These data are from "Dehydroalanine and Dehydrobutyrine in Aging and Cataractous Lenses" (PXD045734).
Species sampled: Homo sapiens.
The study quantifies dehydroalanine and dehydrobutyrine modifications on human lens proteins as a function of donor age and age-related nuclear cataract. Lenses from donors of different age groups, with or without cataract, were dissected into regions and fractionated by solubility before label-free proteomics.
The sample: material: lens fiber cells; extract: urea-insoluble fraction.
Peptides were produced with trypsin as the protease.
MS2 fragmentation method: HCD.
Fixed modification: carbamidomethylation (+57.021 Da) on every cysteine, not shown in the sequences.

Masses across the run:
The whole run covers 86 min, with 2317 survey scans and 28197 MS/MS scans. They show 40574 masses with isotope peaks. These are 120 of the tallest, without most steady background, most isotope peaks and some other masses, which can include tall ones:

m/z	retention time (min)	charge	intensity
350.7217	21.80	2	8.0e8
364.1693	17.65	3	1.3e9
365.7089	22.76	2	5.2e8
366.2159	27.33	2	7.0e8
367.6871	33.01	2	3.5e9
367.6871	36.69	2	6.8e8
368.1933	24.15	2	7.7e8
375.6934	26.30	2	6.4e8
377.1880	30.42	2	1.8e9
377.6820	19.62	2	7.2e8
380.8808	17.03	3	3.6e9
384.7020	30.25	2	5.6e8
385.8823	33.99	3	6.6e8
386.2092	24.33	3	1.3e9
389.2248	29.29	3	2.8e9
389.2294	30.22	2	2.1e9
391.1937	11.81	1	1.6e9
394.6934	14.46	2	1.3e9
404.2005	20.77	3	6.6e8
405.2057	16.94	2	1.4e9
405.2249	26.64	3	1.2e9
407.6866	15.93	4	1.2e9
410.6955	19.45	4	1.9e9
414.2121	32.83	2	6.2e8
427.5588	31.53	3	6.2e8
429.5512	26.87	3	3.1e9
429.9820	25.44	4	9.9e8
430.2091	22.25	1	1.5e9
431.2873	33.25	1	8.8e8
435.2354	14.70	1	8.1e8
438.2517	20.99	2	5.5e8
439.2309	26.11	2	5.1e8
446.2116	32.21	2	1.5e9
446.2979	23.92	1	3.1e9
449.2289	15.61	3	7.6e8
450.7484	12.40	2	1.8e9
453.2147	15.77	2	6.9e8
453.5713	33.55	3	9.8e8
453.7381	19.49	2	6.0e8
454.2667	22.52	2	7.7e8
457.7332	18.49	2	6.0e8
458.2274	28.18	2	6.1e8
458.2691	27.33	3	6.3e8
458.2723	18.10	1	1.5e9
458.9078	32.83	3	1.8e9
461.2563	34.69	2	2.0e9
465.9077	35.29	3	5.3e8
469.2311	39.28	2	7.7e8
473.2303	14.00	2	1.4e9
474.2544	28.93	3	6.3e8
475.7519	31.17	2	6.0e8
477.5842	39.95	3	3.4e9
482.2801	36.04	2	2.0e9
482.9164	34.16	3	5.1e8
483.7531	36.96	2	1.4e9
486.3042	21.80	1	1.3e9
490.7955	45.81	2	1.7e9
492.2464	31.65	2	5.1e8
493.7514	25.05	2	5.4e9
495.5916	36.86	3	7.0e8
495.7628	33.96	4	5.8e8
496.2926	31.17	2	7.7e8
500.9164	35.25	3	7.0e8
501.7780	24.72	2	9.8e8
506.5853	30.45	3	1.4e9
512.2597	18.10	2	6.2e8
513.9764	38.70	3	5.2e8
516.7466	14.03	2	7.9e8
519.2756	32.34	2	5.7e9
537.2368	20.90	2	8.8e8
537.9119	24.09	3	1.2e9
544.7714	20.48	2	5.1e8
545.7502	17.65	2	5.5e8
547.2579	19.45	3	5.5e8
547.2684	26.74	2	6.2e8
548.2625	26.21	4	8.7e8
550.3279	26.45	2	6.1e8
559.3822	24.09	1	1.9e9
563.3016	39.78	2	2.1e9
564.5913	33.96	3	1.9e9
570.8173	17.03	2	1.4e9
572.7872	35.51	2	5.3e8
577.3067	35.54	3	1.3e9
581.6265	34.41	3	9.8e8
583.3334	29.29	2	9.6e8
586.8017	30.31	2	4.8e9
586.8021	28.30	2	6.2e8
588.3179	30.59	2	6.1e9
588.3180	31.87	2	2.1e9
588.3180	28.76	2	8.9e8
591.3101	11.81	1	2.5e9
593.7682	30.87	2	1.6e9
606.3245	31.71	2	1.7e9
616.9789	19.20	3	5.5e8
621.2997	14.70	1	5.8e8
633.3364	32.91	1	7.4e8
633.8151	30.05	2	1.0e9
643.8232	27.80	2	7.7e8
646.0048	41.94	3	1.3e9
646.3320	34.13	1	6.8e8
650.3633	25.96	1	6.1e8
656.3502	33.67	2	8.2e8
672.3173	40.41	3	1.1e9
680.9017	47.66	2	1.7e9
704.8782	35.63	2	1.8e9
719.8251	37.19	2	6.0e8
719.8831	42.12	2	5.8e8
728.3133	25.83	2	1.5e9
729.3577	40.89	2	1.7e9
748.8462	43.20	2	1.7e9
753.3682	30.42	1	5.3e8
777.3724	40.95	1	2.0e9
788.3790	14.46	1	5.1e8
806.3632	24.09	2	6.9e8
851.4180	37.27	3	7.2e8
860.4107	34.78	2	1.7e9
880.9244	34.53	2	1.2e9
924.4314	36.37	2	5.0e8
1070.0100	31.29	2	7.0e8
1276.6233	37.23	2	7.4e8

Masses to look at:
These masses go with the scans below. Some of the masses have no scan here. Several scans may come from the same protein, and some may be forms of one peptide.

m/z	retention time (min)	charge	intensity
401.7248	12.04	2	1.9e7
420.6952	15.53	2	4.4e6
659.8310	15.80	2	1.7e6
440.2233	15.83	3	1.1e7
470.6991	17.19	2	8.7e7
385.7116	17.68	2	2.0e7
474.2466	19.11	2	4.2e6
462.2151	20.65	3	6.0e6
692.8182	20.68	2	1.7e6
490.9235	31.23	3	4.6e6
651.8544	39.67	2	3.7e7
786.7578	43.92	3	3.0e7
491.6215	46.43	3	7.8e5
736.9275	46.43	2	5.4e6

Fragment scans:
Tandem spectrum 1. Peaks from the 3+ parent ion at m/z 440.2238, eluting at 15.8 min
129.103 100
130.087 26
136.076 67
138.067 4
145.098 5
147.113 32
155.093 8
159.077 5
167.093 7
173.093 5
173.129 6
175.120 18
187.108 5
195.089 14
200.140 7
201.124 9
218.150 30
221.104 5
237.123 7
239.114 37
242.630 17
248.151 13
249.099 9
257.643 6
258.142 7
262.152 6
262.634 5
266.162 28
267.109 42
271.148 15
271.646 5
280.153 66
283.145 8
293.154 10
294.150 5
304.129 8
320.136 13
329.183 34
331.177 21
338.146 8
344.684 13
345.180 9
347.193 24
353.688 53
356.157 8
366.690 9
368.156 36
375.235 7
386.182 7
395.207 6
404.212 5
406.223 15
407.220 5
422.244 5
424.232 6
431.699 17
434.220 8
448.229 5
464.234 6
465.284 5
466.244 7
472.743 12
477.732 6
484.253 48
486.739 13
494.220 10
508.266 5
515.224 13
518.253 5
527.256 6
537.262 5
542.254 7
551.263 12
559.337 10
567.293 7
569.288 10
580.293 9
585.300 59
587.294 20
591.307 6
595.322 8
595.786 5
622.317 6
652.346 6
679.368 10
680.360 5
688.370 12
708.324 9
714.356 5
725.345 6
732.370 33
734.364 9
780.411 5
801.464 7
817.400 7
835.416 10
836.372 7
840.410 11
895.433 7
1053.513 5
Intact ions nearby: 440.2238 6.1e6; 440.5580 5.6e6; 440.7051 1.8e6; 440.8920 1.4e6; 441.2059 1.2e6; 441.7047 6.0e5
Peak assignments: y1+ +K 147.113, y2+ +A 218.150, y3+ +E 347.193, y4+ +H 484.253, y4++ 242.630, y5+ +T 585.300, y5++ 293.154, y6+ +F 732.370, y6++ 366.690, y7+ +Y 895.433, y9+ +GT 1053.513, y9++ 527.256, y10++ +K 591.307, b2+ +HK 266.162, b4+ +GT 424.232, b5+ +Y 587.294, b5++ 294.150, b6+ +F 734.364, b7+ +T 835.416, b8++ +H 486.739, b9++ +E 551.263, y1-H2O+ 129.103, y1-NH3+ 130.087, y2-H2O+ 200.140, y2-NH3+ 201.124, y3-H2O+ 329.183, y4-H2O+ 466.244, y5-H2O+ 567.293, y6-H2O+ 714.356, y9-H2O++ 518.253, b2-H2O+ 248.151, b4-H2O+ 406.223, b5-H2O+ 569.288, b7-H2O+ 817.400, b8-H2O++ 477.732, b9-H2O++ 542.254, parent-H2O+++ 434.220, int GT 159.077, int TH-H2O 221.104, int TH 239.114, int HE-H2O 249.099, int HE 267.109, int HEA-H2O 320.136, int HEA 338.146, int THE 368.156, int FTH 386.182, int FTHE 515.224, Y immonium 136.076
Top candidate: HKGTYFTHEAK
Match confidence: high
Runners-up: none
Protein: Cell adhesion molecule 1 (CADM1, Q9BY67)

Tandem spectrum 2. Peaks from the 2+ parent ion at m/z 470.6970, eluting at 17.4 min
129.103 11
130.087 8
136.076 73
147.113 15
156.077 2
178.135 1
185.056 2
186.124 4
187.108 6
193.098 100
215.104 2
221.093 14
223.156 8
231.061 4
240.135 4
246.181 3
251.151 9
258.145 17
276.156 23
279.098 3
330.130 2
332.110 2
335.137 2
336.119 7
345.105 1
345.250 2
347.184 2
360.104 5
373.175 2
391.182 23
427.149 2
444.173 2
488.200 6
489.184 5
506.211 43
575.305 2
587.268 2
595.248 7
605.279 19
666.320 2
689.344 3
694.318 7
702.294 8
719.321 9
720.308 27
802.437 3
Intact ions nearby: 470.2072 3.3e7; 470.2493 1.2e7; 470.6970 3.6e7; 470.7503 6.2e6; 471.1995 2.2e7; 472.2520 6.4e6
Peak assignments: -
Top candidate: unassigned
Several fragments fit a peptide of similar m/z: HLNDDVVK [z=2] - y1+ 147.113, y2+ 246.181, b2+ 251.151, y3+ 345.250, y5+ 575.305, b5+ 595.248, y6+ 689.344, b6+ 694.318

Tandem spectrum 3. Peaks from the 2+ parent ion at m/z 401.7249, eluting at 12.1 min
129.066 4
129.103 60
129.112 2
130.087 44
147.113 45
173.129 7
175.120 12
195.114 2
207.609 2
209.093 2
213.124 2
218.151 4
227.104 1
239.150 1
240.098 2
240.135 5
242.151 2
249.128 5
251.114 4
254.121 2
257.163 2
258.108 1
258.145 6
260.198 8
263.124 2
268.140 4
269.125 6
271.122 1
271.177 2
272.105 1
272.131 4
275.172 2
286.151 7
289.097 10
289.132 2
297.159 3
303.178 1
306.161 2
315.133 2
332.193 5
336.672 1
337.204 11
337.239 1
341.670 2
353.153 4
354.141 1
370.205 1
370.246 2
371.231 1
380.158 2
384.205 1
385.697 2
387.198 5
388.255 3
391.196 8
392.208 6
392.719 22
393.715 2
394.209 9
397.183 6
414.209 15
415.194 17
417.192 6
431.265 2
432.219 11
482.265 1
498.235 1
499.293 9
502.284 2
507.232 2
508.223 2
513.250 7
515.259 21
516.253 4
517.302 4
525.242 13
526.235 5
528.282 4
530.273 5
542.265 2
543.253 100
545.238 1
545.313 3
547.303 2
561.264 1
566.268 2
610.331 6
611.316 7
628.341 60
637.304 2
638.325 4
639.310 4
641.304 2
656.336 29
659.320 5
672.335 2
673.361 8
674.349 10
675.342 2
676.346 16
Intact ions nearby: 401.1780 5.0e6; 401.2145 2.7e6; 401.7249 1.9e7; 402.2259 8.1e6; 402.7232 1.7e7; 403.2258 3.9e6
Peak assignments: y1+ +R 175.120, y4+ +AGE 432.219, y5+ +L 545.313, y6+ +E 674.349, b2+ +KE 258.145, b3+ +L 371.231, b5+ +AG 499.293, b6+ +E 628.341, y2-H2O+ 286.151, y4-H2O+ 414.209, y4-NH3+ 415.194, y4-H2O++ 207.609, y5-NH3+ 528.282, y6-H2O+ 656.336, b2-H2O+ 240.135, b4-NH3++ 213.124, b5-NH3+ 482.265, b6-H2O+ 610.331, b6-NH3+ 611.316, b6-NH3++ 306.161, parent-H2O++ 392.719, int AGE-H2O 240.098, int LAG 242.151, int AGE 258.108, R immonium 129.112
Top candidate: KELAGER
Match confidence: medium
Runners-up: none
Protein: Spectrin beta chain, non-erythrocytic 2 (SPTBN2, O15020), if the peptide is right

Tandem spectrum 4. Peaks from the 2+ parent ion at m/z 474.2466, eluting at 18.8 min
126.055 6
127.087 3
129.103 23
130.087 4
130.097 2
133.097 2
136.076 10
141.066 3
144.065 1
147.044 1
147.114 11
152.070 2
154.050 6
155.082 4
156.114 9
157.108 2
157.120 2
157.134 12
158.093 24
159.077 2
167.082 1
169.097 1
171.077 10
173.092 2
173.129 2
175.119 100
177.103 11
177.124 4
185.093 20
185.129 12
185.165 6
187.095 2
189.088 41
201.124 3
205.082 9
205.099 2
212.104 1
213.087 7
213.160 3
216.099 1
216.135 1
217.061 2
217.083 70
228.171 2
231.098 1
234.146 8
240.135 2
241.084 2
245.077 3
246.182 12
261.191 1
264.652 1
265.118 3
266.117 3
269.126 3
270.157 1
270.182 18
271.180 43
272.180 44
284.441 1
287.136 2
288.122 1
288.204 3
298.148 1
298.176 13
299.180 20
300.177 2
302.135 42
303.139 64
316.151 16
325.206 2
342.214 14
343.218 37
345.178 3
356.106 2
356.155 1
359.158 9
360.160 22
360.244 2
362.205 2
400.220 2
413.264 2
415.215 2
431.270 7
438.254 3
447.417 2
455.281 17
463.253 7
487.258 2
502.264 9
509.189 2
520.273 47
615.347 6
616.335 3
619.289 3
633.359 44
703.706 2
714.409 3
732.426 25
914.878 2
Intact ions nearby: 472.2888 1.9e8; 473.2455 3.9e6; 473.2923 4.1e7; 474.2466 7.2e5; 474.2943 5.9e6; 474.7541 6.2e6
Peak assignments: -
Top candidate: none found

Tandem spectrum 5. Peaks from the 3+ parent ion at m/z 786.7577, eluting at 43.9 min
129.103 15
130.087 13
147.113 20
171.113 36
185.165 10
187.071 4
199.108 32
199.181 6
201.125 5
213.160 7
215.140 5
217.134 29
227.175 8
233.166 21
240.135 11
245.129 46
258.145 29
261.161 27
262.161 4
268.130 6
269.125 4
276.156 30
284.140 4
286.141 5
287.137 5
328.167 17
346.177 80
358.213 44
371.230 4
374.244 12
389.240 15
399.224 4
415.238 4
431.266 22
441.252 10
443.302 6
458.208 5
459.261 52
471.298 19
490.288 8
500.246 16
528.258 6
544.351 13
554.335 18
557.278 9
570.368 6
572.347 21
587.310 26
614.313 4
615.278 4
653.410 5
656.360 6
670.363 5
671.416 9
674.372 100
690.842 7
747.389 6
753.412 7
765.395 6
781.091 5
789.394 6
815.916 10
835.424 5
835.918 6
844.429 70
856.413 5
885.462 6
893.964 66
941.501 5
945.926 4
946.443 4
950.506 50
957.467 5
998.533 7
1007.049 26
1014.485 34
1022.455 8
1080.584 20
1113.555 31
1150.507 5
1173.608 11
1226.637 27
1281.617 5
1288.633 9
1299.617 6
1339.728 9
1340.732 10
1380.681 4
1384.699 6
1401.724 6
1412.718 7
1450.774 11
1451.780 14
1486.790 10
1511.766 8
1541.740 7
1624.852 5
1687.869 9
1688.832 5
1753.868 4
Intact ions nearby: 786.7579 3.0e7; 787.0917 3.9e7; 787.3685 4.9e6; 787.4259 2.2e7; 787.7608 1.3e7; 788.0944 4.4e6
Peak assignments: y1+ +K 147.113, y2+ +E 276.156, y3+ +I 389.240, y4+ +T 490.288, y6+ +PS 674.372, y7+ +D 789.394, y10+ +LRD 1173.608, y10++ 587.310, y11+ +D 1288.633, y12+ +I 1401.724, y13++ +Q 765.395, y14++ +T 815.916, y15++ +G 844.429, y16++ +V 893.964, y17++ +L 950.506, y18++ +L 1007.049, y19++ +F 1080.584, b2+ +TP 199.108, b3+ +F 346.177, b4+ +L 459.261, b5+ +L 572.347, b6+ +V 671.416, y1-H2O+ 129.103, y1-NH3+ 130.087, y2-H2O+ 258.145, y3-H2O+ 371.230, y6-H2O+ 656.360, y12-NH3+ 1384.699, y13-H2O+ 1511.766, y15-H2O++ 835.424, y15-NH3++ 835.918, y17-H2O++ 941.501, y18-NH3++ 998.533, b3-H2O+ 328.167, b4-H2O+ 441.252, b5-H2O+ 554.335, b6-H2O+ 653.410, a2+ 171.113, a4+ 431.266, a5+ 544.351, int LV-CO 185.165, int LL-CO 199.181, int LV 213.160, int TI 215.140, int PF-CO 217.134, int LL 227.175, int FL-CO 233.166, int PF 245.129, int FL 261.161, int PST-H2O 268.130, int GTQ-H2O 269.125, int PST 286.141, int GTQ 287.137, int PFL 358.213, int FLL 374.244, int PSTI 399.224, int PFLL 471.298, int DLRD 500.246, int PFLLV 570.368
Top candidate: TPFLLVGTQIDLRDDPSTIEK
Match confidence: high
Runners-up: none
Protein: Cell division control protein 42 homolog (CDC42, P60953)

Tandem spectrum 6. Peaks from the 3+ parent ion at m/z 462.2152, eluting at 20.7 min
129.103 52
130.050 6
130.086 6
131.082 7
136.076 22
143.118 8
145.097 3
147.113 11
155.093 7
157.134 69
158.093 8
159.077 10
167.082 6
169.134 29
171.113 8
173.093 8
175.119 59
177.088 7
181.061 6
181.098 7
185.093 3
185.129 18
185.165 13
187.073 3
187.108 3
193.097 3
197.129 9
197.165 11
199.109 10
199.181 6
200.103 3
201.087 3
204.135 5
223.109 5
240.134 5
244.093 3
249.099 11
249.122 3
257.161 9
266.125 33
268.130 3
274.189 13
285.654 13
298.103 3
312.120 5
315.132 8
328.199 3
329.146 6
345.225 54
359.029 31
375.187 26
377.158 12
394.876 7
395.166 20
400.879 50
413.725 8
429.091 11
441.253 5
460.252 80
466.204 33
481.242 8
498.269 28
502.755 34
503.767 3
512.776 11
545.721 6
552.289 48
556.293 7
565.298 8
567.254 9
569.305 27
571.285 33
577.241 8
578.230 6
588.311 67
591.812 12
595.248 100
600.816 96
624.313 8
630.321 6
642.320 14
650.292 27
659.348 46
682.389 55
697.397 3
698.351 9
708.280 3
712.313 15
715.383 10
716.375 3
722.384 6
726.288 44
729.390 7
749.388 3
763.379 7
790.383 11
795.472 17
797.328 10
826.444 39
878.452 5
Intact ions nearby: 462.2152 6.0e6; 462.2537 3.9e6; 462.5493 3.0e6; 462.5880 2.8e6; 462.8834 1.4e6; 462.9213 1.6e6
Peak assignments: y1+ +R 175.119, y2+ +V 274.189, y3+ +A 345.225, y4+ +N[Deamidated] 460.252, y5+ +Q 588.311, y6+ +A 659.348, y7+ +M 790.383, b2+ +HQ 266.125, b3+ +E 395.166, b4+ +A 466.204, b5+ +E 595.248, b6+ +M 726.288, b7+ +A 797.328, y1-NH3+ 158.093, y2-NH3+ 257.161, y3-NH3+ 328.199, y5-NH3+ 571.285, y6-NH3+ 642.320, b2-NH3+ 249.099, b3-H2O+ 377.158, b5-H2O+ 577.241, b6-H2O+ 708.280, a5+ 567.254, int AQN[Deamidated] 315.132, int QEA 329.146
Top candidate: HQEAEMAQN[Deamidated]AVR
Match confidence: high
Runners-up: none
Protein: Catenin beta-1 (CTNNB1, P35222)

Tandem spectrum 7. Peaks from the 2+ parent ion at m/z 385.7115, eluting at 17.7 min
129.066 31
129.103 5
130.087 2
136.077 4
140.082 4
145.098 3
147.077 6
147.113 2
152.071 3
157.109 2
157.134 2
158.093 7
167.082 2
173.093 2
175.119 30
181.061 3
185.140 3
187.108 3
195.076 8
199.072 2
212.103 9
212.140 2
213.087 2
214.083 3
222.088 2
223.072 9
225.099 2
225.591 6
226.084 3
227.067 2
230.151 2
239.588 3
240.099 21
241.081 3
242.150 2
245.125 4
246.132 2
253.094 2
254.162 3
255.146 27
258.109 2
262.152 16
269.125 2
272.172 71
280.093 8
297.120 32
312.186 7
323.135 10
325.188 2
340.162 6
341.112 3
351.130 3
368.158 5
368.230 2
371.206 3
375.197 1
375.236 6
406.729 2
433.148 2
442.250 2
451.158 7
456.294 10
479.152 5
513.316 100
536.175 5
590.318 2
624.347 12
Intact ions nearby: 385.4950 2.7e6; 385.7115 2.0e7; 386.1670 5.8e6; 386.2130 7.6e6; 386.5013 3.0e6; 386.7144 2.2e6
Peak assignments: y1+ +R 175.119, y2+ +P 272.172, y4+ +AI 456.294, y5+ +G 513.316, b2+ +EQ 258.109, y1-H2O+ 157.109, y1-NH3+ 158.093, y2-H2O+ 254.162, y2-NH3+ 255.146, y3-NH3+ 368.230, y6-NH3+ 624.347, b2-H2O+ 240.099, b2-NH3+ 241.081, b3-H2O+ 297.120, b4-H2O+ 368.158, int GA 129.066, int GAI 242.150
Top candidate: EQGAIPR
Match confidence: fairly high
Runners-up: none
Protein: Catenin beta-1 (CTNNB1, P35222)

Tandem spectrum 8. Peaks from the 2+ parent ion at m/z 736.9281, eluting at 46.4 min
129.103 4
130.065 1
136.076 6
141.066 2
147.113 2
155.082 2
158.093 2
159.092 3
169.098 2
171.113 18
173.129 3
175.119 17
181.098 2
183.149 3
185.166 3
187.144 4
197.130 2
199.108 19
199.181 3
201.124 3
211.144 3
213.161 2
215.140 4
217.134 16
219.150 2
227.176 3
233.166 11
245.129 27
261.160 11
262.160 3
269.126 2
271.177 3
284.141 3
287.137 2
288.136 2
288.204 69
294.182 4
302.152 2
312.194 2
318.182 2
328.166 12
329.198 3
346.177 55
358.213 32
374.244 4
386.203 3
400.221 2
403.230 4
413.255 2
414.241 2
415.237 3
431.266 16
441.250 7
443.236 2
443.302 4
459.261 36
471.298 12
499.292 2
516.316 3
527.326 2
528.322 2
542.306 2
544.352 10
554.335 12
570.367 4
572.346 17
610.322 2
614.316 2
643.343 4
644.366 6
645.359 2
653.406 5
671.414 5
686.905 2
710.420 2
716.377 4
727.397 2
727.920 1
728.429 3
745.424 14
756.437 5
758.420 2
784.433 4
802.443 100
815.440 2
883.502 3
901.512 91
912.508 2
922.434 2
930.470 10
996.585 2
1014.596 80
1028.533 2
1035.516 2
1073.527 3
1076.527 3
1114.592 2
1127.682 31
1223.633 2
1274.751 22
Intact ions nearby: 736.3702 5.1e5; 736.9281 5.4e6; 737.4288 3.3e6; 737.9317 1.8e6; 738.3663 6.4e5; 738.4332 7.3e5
Relative to scan 5, the neutral mass is about 885.41 Da lighter. The peaks in common include that scan's b2+, b3+, b4+, b5+ and b6+. Shifted by that mass: that scan's y10+ to 288.204 (y2+ here), y11+ to 403.230 (y3+ here), y12+ to 516.316 (y4+ here).
Peak assignments: y1+ +R 175.119, y2+ +L 288.204, y3+ +D 403.230, y4+ +I 516.316, y6+ +TQ 745.424, y7+ +G 802.443, y8+ +V 901.512, y9+ +L 1014.596, y10+ +L 1127.682, y11+ +F 1274.751, b2+ +TP 199.108, b3+ +F 346.177, b4+ +L 459.261, b5+ +L 572.346, b6+ +V 671.414, b7+ +G 728.429, y1-NH3+ 158.093, y2-NH3+ 271.177, y3-NH3+ 386.203, y4-NH3+ 499.292, y7-H2O+ 784.433, y8-H2O+ 883.502, y9-H2O+ 996.585, b2-H2O+ 181.098, b3-H2O+ 328.166, b4-H2O+ 441.250, b5-H2O+ 554.335, b6-H2O+ 653.406, b7-H2O+ 710.420, a2+ 171.113, a3+ 318.182, a4+ 431.266, a5+ 544.352, parent-H2O++ 727.920, int LV-CO 185.166, int LL-CO 199.181, int LV 213.161, int PF-CO 217.134, int LL 227.176, int FL-CO 233.166, int PF 245.129, int FL 261.160, int GTQ-H2O 269.126, int GTQ 287.137, int PFL 358.213, int FLL 374.244, int GTQI 400.221, int PFLL 471.298, int PFLLV 570.367
Top candidate: TPFLLVGTQIDLR
Match confidence: high
Runners-up: none
Protein: Cell division control protein 42 homolog (CDC42, P60953)
Looks chimeric with: YRIPADVDPLTITSSLSSDGVLTVNGPR [z=4] - y4+ 443.236, y5+ 542.306, b6+ 716.377, y7+ 756.437, b7+ 815.440, b8+ 930.470, y11+ 1114.592

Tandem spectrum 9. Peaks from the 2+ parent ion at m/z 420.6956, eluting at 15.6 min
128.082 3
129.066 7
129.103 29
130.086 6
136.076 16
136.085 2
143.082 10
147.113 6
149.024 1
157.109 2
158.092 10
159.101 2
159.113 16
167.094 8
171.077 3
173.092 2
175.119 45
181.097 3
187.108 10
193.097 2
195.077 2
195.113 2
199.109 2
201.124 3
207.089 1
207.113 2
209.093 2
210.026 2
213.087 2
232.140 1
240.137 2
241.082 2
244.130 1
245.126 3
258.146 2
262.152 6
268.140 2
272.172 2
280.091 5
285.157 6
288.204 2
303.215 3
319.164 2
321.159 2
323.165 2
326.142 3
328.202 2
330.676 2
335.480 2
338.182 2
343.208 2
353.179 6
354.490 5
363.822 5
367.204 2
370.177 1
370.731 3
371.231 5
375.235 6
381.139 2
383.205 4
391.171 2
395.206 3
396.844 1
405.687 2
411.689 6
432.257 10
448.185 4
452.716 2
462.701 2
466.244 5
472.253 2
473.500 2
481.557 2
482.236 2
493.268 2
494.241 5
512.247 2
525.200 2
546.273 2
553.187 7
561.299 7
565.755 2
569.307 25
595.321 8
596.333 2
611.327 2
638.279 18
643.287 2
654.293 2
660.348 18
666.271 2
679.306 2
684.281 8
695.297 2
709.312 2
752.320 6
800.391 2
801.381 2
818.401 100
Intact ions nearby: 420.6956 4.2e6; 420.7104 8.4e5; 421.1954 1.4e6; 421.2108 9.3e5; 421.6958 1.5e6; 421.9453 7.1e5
Peak assignments: y1+ +R 175.119, y2+ +I 288.204, y3+ +S 375.235, y4+ +G 432.257, y5+ +E 561.299, b2+ +AG 129.066, b3+ +E[Cation:Na] 280.091, b6+ +EGS 553.187, b7+ +I 666.271, y1-H2O+ 157.109, y1-NH3+ 158.092, y6-NH3+ 695.297, y7-NH3+ 752.320, a7+ 638.279, parent-H2O++ 411.689, int GSI 258.146
Top candidate: AGEEGSIR + a sodium ion in place of a proton (+21.982 Da) (site open)
Match confidence: fairly high
Runners-up: none
Protein: Cell adhesion molecule 1 (CADM1, Q9BY67)

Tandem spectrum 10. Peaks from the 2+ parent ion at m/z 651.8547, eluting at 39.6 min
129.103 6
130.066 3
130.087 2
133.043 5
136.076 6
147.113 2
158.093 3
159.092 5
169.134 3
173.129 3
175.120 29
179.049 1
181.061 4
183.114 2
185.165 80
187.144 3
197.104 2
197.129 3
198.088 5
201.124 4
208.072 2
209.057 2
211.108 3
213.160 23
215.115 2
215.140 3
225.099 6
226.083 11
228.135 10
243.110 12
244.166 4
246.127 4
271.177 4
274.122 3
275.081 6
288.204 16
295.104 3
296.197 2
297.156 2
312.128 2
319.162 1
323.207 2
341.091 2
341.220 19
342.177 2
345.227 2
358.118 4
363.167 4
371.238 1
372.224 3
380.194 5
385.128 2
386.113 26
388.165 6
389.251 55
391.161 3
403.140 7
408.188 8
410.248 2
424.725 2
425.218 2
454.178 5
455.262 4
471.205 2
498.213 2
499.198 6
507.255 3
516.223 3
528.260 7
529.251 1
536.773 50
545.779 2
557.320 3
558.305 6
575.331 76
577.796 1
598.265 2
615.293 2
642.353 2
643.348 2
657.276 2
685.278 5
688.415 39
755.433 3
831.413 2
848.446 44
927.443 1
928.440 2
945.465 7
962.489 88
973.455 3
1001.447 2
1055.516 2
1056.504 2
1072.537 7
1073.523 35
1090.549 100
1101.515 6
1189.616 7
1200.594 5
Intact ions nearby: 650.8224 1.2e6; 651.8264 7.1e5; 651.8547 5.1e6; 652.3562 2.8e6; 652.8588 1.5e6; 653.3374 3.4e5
Peak assignments: y1+ +R 175.120, y2+ +L 288.204, y3+ +T 389.251, y4+ +W 575.331, y5+ +L 688.415, y6+ +C 848.446, y6++ 424.725, y7+ +N 962.489, y8+ +Q 1090.549, y8++ 545.779, y9+ +V 1189.616, b2+ +LV 213.160, b3+ +Q 341.220, b4+ +N 455.262, b5+ +C 615.293, y1-NH3+ 158.093, y2-NH3+ 271.177, y3-H2O+ 371.238, y3-NH3+ 372.224, y4-H2O+ 557.320, y4-NH3+ 558.305, y6-NH3+ 831.413, y7-NH3+ 945.465, y8-H2O+ 1072.537, y8-NH3+ 1073.523, y8-H2O++ 536.773, b3-H2O+ 323.207, b5-NH3+ 598.265, a2+ 185.165, int TL-CO 187.144, int TL-H2O 197.129, int QN-CO 215.115, int TL 215.140, int VQ 228.135, int QN 243.110, int CL-CO 246.127, int CL 274.122, int NC 275.081, int VQN 342.177, int NCL 388.165, int QNC 403.140, int QNCL 516.223, C(cam) immonium 133.043, W immonium 159.092
Top candidate: LVQNCLWTLR
Match confidence: high
Runners-up: none
Protein: Catenin beta-1 (CTNNB1, P35222) (or a close relative)

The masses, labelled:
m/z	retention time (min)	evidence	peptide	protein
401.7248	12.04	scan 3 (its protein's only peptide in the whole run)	KELAGER (uncertain)	SPTBN2, if the peptide is right (rests on one peptide)
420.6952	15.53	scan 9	AGEEGSIR with a sodium ion in place of a proton (+21.982 Da) (unlocalised)	CADM1
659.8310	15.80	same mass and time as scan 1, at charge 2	HKGTYFTHEAK	CADM1
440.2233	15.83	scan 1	HKGTYFTHEAK	CADM1
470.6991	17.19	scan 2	unknown	-
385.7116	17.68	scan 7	EQGAIPR	CTNNB1
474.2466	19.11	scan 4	unknown	-
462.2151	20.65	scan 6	HQEAEMAQN[Deamidated]AVR	CTNNB1
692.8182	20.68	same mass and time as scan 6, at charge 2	HQEAEMAQN[Deamidated]AVR	CTNNB1
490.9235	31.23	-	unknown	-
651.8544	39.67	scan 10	LVQNCLWTLR	CTNNB1 (or a close relative)
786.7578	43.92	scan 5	TPFLLVGTQIDLRDDPSTIEK	CDC42
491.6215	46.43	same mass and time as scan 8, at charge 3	TPFLLVGTQIDLR	CDC42
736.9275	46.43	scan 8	TPFLLVGTQIDLR	CDC42

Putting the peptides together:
- Scans 1 and 9: 2 peptides of Cell adhesion molecule 1 (CADM1, Q9BY67). These scans cover residues 363-370 and 402-412 of its 442 residues.
- Scans 5 and 8: 2 peptides of Cell division control protein 42 homolog (CDC42, P60953). These scans cover residues 108-128 of its 191 residues.
- Scans 6, 7 and 10: 3 peptides of Catenin beta-1 (CTNNB1, P35222). These scans cover residues 377-386, 475-486 and 529-535 of its 781 residues. 1 of the peptides could also come from a close relative.